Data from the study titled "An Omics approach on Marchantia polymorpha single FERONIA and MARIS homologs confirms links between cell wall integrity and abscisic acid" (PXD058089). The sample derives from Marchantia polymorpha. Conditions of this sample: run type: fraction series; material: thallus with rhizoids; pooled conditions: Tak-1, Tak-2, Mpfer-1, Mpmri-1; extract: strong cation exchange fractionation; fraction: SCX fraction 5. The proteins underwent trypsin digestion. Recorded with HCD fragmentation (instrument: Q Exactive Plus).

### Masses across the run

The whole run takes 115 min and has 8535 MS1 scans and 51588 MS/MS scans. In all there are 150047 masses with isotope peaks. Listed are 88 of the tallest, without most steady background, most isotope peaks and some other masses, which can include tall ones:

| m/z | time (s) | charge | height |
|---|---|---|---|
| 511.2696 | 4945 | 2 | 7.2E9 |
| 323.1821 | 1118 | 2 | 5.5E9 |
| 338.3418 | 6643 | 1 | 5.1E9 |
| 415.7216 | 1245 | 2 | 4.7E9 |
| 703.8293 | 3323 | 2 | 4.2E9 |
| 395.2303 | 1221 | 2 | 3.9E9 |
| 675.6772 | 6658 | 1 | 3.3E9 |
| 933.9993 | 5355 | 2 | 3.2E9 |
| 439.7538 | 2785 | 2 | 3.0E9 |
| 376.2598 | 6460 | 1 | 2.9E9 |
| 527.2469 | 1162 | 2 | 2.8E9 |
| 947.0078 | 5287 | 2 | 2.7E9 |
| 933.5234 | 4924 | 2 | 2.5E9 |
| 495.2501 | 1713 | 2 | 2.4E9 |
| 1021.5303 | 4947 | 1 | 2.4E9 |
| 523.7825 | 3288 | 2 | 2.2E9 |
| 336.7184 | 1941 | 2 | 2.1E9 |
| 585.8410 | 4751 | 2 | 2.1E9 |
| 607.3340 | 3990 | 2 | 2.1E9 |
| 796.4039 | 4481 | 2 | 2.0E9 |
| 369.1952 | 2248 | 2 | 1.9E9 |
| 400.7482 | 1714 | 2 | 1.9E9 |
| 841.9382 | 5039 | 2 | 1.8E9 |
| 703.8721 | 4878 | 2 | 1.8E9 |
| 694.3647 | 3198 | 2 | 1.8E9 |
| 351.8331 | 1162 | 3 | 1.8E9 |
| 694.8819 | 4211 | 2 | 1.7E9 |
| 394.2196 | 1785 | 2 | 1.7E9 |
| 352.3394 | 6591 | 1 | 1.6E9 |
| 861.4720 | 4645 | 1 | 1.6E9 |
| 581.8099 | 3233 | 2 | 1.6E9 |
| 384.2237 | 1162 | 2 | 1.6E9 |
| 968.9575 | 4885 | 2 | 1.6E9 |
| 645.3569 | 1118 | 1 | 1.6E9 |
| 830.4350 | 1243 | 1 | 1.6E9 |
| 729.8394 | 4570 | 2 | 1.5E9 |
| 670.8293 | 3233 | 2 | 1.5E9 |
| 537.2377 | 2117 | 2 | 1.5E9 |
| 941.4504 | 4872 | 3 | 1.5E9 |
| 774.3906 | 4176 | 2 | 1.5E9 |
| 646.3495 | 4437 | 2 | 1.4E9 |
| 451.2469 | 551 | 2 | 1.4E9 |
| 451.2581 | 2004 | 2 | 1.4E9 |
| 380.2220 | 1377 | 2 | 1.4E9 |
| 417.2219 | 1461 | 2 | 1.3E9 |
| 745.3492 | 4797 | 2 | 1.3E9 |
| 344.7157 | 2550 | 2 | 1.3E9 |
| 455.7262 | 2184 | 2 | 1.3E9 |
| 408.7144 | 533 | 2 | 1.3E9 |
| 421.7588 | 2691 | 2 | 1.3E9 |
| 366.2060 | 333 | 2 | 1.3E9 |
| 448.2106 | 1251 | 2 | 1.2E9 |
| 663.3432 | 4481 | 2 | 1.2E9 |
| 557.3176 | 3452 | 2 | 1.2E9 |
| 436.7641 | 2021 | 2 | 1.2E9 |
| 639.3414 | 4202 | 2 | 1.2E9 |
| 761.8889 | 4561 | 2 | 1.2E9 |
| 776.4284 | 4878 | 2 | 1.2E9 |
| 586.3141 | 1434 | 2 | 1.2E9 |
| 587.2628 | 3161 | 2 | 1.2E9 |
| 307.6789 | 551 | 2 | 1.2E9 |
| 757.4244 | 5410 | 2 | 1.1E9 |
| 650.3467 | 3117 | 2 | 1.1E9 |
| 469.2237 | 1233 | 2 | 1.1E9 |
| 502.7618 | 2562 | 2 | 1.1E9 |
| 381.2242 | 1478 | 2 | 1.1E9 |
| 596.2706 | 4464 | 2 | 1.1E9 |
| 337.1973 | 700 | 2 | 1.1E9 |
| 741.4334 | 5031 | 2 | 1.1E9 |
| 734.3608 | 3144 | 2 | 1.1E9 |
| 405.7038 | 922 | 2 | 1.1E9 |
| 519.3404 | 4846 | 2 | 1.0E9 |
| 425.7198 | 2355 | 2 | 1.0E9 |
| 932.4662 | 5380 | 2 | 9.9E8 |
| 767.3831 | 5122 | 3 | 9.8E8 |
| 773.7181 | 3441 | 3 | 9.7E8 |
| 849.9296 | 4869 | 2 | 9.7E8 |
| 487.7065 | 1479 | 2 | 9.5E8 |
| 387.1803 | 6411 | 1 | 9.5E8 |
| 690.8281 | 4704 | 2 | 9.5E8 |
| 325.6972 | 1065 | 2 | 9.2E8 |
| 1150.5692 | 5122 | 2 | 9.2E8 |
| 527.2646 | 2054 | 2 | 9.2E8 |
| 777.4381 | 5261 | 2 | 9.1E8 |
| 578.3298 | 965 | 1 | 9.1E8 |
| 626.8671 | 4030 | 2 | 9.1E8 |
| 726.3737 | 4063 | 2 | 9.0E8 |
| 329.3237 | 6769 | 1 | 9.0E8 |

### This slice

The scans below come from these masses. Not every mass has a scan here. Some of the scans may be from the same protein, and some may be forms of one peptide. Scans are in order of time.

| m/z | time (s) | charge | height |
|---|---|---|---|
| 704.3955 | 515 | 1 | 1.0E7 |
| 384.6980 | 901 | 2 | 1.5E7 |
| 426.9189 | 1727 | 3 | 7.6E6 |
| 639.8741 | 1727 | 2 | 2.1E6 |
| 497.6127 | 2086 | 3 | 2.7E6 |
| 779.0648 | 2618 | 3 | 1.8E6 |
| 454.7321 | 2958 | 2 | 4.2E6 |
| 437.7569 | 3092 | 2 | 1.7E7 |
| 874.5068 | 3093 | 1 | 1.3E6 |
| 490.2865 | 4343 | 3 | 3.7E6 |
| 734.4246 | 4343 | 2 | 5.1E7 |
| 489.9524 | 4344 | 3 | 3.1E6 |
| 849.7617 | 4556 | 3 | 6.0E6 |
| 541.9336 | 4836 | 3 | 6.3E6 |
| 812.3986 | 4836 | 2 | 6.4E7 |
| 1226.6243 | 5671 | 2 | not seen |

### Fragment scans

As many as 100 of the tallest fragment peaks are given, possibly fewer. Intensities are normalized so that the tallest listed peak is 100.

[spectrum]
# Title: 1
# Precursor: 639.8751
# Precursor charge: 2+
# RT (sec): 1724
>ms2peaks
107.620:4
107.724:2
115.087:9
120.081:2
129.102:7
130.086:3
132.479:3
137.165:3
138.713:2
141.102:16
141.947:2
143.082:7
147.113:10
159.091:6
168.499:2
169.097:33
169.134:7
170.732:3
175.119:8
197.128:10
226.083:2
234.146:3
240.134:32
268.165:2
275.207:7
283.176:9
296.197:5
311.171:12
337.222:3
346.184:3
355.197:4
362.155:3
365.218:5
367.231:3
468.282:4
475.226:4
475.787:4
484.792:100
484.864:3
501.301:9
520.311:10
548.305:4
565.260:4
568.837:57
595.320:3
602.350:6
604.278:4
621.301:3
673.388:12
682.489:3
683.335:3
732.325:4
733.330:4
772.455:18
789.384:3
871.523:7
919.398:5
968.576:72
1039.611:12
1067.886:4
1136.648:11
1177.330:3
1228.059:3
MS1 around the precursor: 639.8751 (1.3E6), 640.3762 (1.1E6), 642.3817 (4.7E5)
Top hit: AAPAPVVATPEKK (confidence 99%)
Fragment matches: {"y1": 147.113, "y2": 275.207, "y4": 501.301, "y5": 602.350, "y6": 673.388, "y7": 772.455, "y8": 871.523, "y9": 968.576, "y9++": 484.792, "y10": 1039.611, "y10++": 520.311, "y11++": 568.837, "b2": 143.082, "b3": 240.134, "b4": 311.171, "y1-H2O": 129.102, "y1-NH3": 130.086, "y9-H2O++": 475.787, "a2": 115.087, "a4": 283.176, "int(AP-CO)": 141.102, "int(AP)": 169.097, "int(PV-CO)": 169.134, "int(PV)": 197.128, "int(APV)": 268.165, "int(PVV)": 296.197, "int(PEK)": 355.197, "int(PAPV)": 365.218, "int(APVV)": 367.231, "int(PVVAT)": 468.282}

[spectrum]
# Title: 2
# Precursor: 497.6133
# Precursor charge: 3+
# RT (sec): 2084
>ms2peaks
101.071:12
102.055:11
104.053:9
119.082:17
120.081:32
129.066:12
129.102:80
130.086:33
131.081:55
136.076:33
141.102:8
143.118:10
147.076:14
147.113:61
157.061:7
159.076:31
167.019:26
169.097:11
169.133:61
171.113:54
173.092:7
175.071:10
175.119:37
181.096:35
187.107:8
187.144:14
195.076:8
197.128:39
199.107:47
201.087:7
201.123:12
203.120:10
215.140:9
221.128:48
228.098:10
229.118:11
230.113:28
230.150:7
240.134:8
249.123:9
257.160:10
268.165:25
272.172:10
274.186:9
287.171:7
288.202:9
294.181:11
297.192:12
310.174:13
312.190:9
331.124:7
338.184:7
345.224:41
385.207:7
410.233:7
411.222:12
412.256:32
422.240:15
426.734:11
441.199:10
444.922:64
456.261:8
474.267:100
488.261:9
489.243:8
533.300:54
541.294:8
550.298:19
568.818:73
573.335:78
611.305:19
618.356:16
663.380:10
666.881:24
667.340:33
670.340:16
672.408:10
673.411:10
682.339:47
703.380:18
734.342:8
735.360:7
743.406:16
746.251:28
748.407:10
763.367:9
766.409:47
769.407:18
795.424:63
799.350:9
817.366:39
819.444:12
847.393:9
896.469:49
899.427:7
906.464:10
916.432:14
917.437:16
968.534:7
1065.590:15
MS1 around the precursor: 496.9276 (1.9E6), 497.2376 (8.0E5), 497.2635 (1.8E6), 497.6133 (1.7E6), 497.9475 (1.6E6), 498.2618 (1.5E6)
Top hit: SAPVAPAKVEEPPAK (confidence 99%)
Fragment matches: {"y1": 147.113, "y4": 412.256, "y5": 541.294, "y6": 670.340, "y7": 769.407, "y7++": 385.207, "y9": 968.534, "y10": 1065.590, "y10++": 533.300, "y11++": 568.818, "y12++": 618.356, "y13++": 666.881, "y13+++": 444.922, "b2": 159.076, "y1-H2O": 129.102, "y1-NH3": 130.086, "y2-NH3": 201.123, "y3-H2O": 297.192, "a2": 131.081, "int(APA)": 240.134, "int(APV)": 268.165, "Imm-E": 102.055}
Probable co-eluting peptide: TKGEAGTGDVVEAVR, charge 3, m/z 496.93; its peaks: y1 175.119, b2 230.150, y2 274.186, b3 287.171, y3 345.224, y4 474.267, y5 573.335, b9 817.366, b10 916.432

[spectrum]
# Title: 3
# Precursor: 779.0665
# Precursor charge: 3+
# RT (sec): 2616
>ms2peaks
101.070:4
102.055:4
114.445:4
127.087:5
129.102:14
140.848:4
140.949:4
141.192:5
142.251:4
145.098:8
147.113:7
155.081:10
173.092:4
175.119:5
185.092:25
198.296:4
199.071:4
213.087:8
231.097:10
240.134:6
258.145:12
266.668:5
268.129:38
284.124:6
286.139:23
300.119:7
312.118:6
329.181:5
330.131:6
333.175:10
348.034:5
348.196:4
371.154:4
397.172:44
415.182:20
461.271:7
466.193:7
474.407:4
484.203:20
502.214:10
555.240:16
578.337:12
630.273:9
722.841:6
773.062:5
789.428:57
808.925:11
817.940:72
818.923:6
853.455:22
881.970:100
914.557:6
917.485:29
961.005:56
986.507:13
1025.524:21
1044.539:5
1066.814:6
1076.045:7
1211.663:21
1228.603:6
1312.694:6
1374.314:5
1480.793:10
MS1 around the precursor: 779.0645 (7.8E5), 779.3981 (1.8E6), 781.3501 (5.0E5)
Top hit: (ac)-AATESAGAGPPATPKPVEAEKGEK (confidence 99%)
Fragment matches: {"y1": 147.113, "y3": 333.175, "y4": 461.271, "y9": 986.507, "y11": 1211.663, "y12": 1312.694, "y14": 1480.793, "y15++": 789.428, "y16++": 817.940, "y17++": 853.455, "y18++": 881.970, "y19++": 917.485, "y20++": 961.005, "y21++": 1025.524, "y22++": 1076.045, "b2": 185.092, "b3": 286.139, "b4": 415.182, "b5": 502.214, "b7": 630.273, "y1-H2O": 129.102, "y16-H2O++": 808.925, "b3-H2O": 268.129, "b4-H2O": 397.172, "b5-H2O": 484.203, "b6-H2O": 555.240, "a3": 258.145, "prec-H2O+++": 773.062, "int(GP-CO)": 127.087, "int(AT-CO)": 145.098, "int(GP)": 155.081, "int(AT)": 173.092, "int(TE-H2O)": 213.087, "int(TE)": 231.097, "int(EAE-H2O)": 312.118, "int(AEK)": 329.181, "int(EAE)": 330.131, "Imm-E": 102.055}

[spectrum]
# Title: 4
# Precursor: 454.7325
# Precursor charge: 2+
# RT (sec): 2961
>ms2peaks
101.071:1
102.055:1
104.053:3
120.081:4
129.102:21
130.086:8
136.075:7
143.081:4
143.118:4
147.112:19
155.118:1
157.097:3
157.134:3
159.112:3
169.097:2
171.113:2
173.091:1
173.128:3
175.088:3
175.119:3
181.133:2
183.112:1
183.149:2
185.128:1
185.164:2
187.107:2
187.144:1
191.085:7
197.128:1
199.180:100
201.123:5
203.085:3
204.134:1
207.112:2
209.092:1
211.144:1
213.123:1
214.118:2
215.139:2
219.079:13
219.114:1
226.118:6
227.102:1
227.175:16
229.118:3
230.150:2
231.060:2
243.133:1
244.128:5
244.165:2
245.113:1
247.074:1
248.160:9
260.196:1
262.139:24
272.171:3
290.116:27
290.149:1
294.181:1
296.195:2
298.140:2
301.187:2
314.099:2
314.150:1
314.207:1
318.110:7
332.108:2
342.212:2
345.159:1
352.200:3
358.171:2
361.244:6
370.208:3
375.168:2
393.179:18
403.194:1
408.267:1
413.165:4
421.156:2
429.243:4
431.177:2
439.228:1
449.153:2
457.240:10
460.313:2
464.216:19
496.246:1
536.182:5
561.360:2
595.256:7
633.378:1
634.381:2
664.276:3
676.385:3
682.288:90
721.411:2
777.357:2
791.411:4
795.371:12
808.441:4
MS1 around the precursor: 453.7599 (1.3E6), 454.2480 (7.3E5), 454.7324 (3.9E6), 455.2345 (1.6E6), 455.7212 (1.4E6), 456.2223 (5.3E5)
Top hit: LISMAMDK (confidence 99%)
Fragment matches: {"y1": 147.112, "y2": 262.139, "y3": 393.179, "y4": 464.216, "y5": 595.256, "y6": 682.288, "y7": 795.371, "b2": 227.175, "b3": 314.207, "y1-H2O": 129.102, "y1-NH3": 130.086, "y2-H2O": 244.128, "y2-NH3": 245.113, "y3-H2O": 375.168, "y6-H2O": 664.276, "y7-H2O": 777.357, "b3-H2O": 296.195, "a2": 199.180, "int(IS-CO)": 173.128, "int(MA-CO)": 175.088, "int(IS-H2O)": 183.112, "int(SM-CO)": 191.085, "int(IS)": 201.123, "int(MA)": 203.085, "int(SM)": 219.079, "int(MD)": 247.074, "int(SMA)": 290.116, "int(AMD)": 318.110, "int(SMAM)": 421.156, "int(MAMD)": 449.153, "Imm-M": 104.053}

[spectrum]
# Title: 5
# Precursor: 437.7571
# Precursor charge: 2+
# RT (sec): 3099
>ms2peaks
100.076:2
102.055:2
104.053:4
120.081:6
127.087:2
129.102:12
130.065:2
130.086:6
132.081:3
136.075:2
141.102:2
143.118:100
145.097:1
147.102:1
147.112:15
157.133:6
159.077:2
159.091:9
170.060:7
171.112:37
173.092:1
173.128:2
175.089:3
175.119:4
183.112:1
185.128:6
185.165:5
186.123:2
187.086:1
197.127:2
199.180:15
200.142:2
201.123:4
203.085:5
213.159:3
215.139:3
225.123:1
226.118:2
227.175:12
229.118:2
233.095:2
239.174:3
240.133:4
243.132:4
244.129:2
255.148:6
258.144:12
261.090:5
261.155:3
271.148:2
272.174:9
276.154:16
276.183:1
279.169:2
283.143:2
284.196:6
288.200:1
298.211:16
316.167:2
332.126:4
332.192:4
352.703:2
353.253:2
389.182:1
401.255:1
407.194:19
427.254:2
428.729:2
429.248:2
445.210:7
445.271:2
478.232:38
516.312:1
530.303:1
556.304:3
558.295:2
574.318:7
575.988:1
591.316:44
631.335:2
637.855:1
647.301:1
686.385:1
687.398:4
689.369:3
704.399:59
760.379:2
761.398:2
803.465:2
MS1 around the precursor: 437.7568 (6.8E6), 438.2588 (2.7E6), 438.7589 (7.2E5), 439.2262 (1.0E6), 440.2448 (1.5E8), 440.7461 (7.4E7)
Top hit: AVILAMEK (confidence 99%)
Fragment matches: {"y1": 147.112, "y2": 276.154, "y3": 407.194, "y4": 478.232, "y5": 591.316, "y6": 704.399, "y6++": 352.703, "y7": 803.465, "b2": 171.112, "b3": 284.196, "y1-H2O": 129.102, "y1-NH3": 130.086, "y2-H2O": 258.144, "y3-H2O": 389.182, "y6-H2O": 686.385, "a2": 143.118, "int(LA-CO)": 157.133, "int(AM-CO)": 175.089, "int(LA)": 185.128, "int(VI-CO)": 185.165, "int(IL-CO)": 199.180, "int(AM)": 203.085, "int(VI)": 213.159, "int(IL)": 227.175, "int(ME-CO)": 233.095, "int(ME)": 261.090, "int(ILA)": 298.211, "int(LAM)": 316.167, "int(AME)": 332.126, "int(LAME)": 445.210, "Imm-E": 102.055, "Imm-M": 104.053}

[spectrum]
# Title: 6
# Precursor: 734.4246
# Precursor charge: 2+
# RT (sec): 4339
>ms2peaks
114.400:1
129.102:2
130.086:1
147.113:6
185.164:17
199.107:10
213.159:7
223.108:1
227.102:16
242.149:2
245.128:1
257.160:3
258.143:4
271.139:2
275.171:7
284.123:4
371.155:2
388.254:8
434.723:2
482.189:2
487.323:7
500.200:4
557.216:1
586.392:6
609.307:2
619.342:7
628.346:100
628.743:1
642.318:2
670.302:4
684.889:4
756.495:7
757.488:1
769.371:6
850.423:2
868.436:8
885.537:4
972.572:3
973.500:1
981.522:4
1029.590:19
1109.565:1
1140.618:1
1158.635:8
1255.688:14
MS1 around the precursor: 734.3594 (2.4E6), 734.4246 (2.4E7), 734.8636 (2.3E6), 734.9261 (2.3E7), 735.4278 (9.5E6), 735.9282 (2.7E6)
Top hit: VLPEGSEGIVVIQK (confidence 99%)
Fragment matches: {"y1": 147.113, "y2": 275.171, "y3": 388.254, "y4": 487.323, "y5": 586.392, "y7": 756.495, "y8": 885.537, "y9": 972.572, "y10": 1029.590, "y11": 1158.635, "y12": 1255.688, "y12++": 628.346, "y13++": 684.889, "b2": 213.159, "b8": 769.371, "b10": 981.522, "y1-H2O": 129.102, "y1-NH3": 130.086, "y2-H2O": 257.160, "y2-NH3": 258.143, "y11-H2O": 1140.618, "y12-H2O++": 619.342, "a2": 185.164, "int(PE-CO)": 199.107, "int(PE)": 227.102, "int(IQ)": 242.149, "int(PEG)": 284.123, "int(PEGS)": 371.155, "int(PEGSE)": 500.200, "int(PEGSEG)": 557.216}

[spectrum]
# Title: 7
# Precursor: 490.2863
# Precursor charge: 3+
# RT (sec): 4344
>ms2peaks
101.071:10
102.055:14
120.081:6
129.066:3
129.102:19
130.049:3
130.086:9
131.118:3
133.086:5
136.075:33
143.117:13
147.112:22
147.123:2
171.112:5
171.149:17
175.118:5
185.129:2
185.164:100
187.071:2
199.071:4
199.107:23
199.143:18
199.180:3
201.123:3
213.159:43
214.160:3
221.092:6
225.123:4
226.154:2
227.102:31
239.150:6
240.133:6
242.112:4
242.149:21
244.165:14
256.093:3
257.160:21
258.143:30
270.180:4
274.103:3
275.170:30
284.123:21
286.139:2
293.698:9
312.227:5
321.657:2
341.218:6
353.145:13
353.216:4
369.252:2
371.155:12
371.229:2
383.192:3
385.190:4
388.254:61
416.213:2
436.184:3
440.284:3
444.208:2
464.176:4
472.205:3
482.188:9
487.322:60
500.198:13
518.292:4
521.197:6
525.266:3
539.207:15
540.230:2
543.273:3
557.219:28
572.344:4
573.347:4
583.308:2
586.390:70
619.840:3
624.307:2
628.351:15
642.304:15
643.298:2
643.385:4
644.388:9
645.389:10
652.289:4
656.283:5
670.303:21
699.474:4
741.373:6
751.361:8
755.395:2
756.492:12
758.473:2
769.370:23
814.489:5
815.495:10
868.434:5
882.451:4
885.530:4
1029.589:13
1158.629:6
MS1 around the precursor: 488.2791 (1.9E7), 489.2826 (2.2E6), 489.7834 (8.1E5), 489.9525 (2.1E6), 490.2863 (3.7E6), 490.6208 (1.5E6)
Top hit: VLPEGSEGIVVIQK picked at isotope +1 (confidence 99%)
Fragment matches: {"y1": 147.112, "y2": 275.170, "y3": 388.254, "y4": 487.322, "y4++": 244.165, "y5": 586.390, "y5++": 293.698, "y6": 699.474, "y7": 756.492, "y8": 885.530, "y10": 1029.589, "y11": 1158.629, "y12++": 628.351, "b2": 213.159, "b6": 583.308, "b8": 769.370, "b9": 882.451, "y1-H2O": 129.102, "y1-NH3": 130.086, "y2-H2O": 257.160, "y2-NH3": 258.143, "y3-NH3": 371.229, "b8-H2O": 751.361, "a2": 185.164, "a8": 741.373, "int(GI-CO)": 143.117, "int(GI)": 171.112, "int(VV-CO)": 171.149, "int(EG)": 187.071, "int(PE-CO)": 199.107, "int(VV)": 199.143, "int(PE)": 227.102, "int(IQ)": 242.149, "int(EGS-H2O)": 256.093, "int(GIV)": 270.180, "int(EGS)": 274.103, "int(PEG)": 284.123, "int(IVV)": 312.227, "int(VIQ)": 341.218, "int(PEGS)": 371.155, "int(VVIQ)": 440.284, "int(PEGSE)": 500.198, "int(PEGSEG)": 557.219, "Imm-Q": 101.071, "Imm-E": 102.055, "b2 13C": 214.160}

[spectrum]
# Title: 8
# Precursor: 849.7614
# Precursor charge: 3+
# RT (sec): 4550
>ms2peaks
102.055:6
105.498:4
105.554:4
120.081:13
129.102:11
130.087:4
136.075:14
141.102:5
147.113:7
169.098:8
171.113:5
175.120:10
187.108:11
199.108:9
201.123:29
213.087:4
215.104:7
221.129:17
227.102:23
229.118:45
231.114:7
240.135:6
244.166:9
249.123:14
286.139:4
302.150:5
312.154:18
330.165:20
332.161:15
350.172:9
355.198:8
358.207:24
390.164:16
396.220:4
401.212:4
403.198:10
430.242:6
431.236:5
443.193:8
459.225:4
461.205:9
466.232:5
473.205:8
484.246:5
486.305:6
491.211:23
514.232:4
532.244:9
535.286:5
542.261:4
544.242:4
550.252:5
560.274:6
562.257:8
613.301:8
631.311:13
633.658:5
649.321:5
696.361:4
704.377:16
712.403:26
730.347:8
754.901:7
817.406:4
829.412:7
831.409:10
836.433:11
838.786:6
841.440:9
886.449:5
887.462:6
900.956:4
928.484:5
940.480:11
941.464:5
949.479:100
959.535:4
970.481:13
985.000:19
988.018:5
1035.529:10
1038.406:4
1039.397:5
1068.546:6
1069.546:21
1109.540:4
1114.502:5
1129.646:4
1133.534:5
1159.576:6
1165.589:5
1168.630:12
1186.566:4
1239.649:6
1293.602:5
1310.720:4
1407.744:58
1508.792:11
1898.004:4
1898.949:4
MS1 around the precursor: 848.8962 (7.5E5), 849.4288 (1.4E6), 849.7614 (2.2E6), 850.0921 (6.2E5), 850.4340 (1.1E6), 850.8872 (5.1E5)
Top hit: VETFTAPEYTPAAVVEEPEKPNK picked at isotope +1 (confidence 99%)
Fragment matches: {"y1": 147.113, "y3": 358.207, "y4": 486.305, "y6": 712.403, "y7": 841.440, "y8": 970.481, "y9": 1069.546, "y9++": 535.286, "y10": 1168.630, "y11": 1239.649, "y13": 1407.744, "y13++": 704.377, "y14": 1508.792, "y14++": 754.901, "y15++": 836.433, "y16++": 900.956, "y17++": 949.479, "y18++": 985.000, "y19++": 1035.529, "y21++": 1159.576, "b2": 229.118, "b3": 330.165, "b6": 649.321, "y1-H2O": 129.102, "y1-NH3": 130.087, "y17-H2O++": 940.480, "b3-H2O": 312.154, "b4-H2O": 459.225, "b5-H2O": 560.274, "b6-H2O": 631.311, "a2": 201.123, "int(AP-CO)": 141.102, "int(AP)": 169.098, "int(AV)": 171.113, "int(TP)": 199.108, "int(TF-CO)": 221.129, "int(PE)": 227.102, "int(TF-H2O)": 231.114, "int(PAA)": 240.135, "int(TF)": 249.123, "int(TFT-H2O)": 332.161, "int(TFT)": 350.172, "int(PEK)": 355.198, "int(PEY)": 390.164, "int(APEY)": 461.205, "int(PEYT)": 491.211, "Imm-E": 102.055, "Imm-F": 120.081, "Imm-Y": 136.075}

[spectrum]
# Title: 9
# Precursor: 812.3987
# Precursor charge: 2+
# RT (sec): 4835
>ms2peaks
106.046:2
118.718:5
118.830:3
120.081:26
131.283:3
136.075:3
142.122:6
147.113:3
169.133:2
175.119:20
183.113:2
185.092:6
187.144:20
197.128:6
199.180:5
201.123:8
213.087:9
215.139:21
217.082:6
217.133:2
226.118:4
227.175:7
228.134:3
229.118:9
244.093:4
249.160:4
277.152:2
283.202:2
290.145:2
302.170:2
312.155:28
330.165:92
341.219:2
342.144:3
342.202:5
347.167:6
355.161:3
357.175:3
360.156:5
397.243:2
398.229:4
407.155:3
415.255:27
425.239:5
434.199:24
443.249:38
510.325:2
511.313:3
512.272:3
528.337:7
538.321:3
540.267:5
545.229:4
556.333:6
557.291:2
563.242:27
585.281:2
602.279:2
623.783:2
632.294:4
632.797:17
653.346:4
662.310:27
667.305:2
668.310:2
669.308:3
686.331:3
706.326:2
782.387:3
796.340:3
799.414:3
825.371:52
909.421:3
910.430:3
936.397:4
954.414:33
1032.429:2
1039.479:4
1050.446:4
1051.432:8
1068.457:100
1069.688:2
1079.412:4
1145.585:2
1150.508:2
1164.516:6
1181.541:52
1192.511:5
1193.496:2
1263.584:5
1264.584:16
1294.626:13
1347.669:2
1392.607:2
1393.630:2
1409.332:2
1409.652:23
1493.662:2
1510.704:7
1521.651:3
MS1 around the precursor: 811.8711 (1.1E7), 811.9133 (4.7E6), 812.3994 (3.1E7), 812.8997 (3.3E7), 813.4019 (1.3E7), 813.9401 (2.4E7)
Top hit: ITDLLNEYVESGDR (confidence 99%)
Fragment matches: {"y1": 175.119, "y2": 290.145, "y3": 347.167, "y4": 434.199, "y5": 563.242, "y6": 662.310, "y7": 825.371, "y8": 954.414, "y9": 1068.457, "y10": 1181.541, "y11": 1294.626, "y12": 1409.652, "y13": 1510.704, "b2": 215.139, "b3": 330.165, "b4": 443.249, "b5": 556.333, "b7": 799.414, "y5-H2O": 545.229, "y8-H2O": 936.397, "y9-H2O": 1050.446, "y9-NH3": 1051.432, "y10-NH3": 1164.516, "y13-NH3": 1493.662, "b2-H2O": 197.128, "b3-H2O": 312.155, "b4-H2O": 425.239, "b5-H2O": 538.321, "b6-NH3": 653.346, "b7-NH3": 782.387, "a2": 187.144, "a3": 302.170, "a4": 415.255, "a5": 528.337, "int(LL-CO)": 199.180, "int(DL-CO)": 201.123, "int(TD)": 217.082, "int(LL)": 227.175, "int(LN)": 228.134, "int(DL)": 229.118, "int(NE)": 244.093, "int(LLN)": 341.219, "int(DLL)": 342.202, "int(LNE)": 357.175, "int(NEY)": 407.155, "Imm-Y": 136.075}

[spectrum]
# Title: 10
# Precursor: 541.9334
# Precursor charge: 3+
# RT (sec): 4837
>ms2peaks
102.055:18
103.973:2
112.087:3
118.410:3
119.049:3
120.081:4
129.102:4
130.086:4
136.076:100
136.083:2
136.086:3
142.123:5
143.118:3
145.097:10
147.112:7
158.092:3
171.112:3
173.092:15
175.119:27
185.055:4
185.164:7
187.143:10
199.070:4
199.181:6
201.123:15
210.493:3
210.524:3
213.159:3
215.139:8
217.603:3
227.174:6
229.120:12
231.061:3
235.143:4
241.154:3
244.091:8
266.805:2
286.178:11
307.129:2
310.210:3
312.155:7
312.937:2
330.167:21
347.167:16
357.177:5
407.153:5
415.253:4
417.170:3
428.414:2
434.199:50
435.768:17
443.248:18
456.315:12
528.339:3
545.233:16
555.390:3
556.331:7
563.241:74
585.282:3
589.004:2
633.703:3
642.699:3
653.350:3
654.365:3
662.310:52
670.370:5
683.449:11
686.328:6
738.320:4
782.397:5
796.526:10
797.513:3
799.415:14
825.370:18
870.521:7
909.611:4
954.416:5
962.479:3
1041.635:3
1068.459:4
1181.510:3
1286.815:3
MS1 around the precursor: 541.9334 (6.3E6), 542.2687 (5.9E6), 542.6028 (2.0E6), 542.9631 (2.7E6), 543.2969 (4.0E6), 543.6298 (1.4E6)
The same neutral mass as scan 9, at another charge and at about the same time. The peaks in common include that scan's y1, y3, y4, y5, y6, y7, y8 and y9.
Top hit: ITDLLNEYVESGDR (confidence 99%)
Fragment matches: {"y1": 175.119, "y3": 347.167, "y4": 434.199, "y4++": 217.603, "y5": 563.241, "y6": 662.310, "y7": 825.370, "y8": 954.416, "y9": 1068.459, "b2": 215.139, "b3": 330.167, "b4": 443.248, "b5": 556.331, "b6": 670.370, "b7": 799.415, "b8": 962.479, "y1-NH3": 158.092, "y4-NH3": 417.170, "y5-H2O": 545.233, "b3-H2O": 312.155, "b6-NH3": 653.350, "b7-NH3": 782.397, "a2": 187.143, "a4": 415.253, "a5": 528.339, "int(LL-CO)": 199.181, "int(DL-CO)": 201.123, "int(LL)": 227.174, "int(DL)": 229.120, "int(NE)": 244.091, "int(LNE)": 357.177, "int(NEY)": 407.153, "Imm-E": 102.055, "Imm-R-NH3": 112.087, "Imm-Y": 136.076}

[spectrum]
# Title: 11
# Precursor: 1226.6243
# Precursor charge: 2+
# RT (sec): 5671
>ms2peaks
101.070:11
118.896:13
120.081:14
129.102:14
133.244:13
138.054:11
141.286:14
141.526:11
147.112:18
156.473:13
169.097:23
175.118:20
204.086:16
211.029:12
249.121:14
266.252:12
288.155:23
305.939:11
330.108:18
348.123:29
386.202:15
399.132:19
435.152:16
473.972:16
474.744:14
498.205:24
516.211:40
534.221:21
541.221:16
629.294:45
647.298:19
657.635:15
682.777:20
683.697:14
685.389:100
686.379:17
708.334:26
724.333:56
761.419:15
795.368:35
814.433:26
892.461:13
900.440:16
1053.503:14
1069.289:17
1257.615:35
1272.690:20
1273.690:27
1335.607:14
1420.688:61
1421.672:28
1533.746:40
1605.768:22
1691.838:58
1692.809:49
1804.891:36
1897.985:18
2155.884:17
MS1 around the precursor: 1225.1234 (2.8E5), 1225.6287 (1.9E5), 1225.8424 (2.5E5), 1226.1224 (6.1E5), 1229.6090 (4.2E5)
Top hit: EM(ox)ASVLISALYNDTIEPEQLAK picked at isotope +1 (confidence 90%)
Fragment matches: {"y1": 147.112, "y6": 685.389, "y7": 814.433, "y11": 1257.615, "y12": 1420.688, "y13": 1533.746, "y15": 1691.838, "y16": 1804.891, "b3": 348.123, "b4": 435.152, "b5": 534.221, "b6": 647.298, "y1-H2O": 129.102, "b3-H2O": 330.108, "b5-H2O": 516.211, "b6-H2O": 629.294, "b9-H2O": 900.440, "Imm-Q": 101.070}

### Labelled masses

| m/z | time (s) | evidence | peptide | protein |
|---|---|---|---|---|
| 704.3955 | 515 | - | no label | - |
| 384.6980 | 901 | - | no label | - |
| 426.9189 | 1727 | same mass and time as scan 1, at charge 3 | AAPAPVVATPEKK | Uncharacterized protein (A0A176WHX6) |
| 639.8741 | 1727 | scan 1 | AAPAPVVATPEKK | Uncharacterized protein (A0A176WHX6) |
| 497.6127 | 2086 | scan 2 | SAPVAPAKVEEPPAK | Uncharacterized protein (A0A176WHX6) |
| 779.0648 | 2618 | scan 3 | (ac)-AATESAGAGPPATPKPVEAEKGEK | Uncharacterized protein (A0A176WHX6) |
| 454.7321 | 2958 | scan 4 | LISMAMDK | MI domain-containing protein (A0A176VVE9) |
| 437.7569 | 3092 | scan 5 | AVILAMEK | MI domain-containing protein (A0A176VVE9) |
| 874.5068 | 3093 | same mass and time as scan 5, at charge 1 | AVILAMEK | MI domain-containing protein (A0A176VVE9) |
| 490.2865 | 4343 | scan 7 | VLPEGSEGIVVIQK picked at isotope +1 | MI domain-containing protein (A0A176VVE9) |
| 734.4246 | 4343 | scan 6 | VLPEGSEGIVVIQK | MI domain-containing protein (A0A176VVE9) |
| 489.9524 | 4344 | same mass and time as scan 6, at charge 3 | VLPEGSEGIVVIQK | MI domain-containing protein (A0A176VVE9) |
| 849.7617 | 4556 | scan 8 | VETFTAPEYTPAAVVEEPEKPNK picked at isotope +1 | Uncharacterized protein (A0A176WHX6) |
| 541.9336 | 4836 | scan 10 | ITDLLNEYVESGDR | MI domain-containing protein (A0A176VVE9) |
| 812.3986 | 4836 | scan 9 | ITDLLNEYVESGDR | MI domain-containing protein (A0A176VVE9) |
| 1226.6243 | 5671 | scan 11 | EM(ox)ASVLISALYNDTIEPEQLAK picked at isotope +1 | MI domain-containing protein (A0A176VVE9) |

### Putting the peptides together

- Scans 1, 2, 3 and 8: 4 peptides of Uncharacterized protein (AXG93_4085s1100, A0A176WHX6). These scans cover residues 2-25, 455-477, 495-507 and 573-587 of its 631 residues.
- Scans 4, 5, 6, 7, 9, 10 and 11: 5 peptides of MI domain-containing protein (AXG93_4343s1630, A0A176VVE9). These scans cover residues 162-169, 175-196, 243-256, 290-303 and 326-333 of its 711 residues.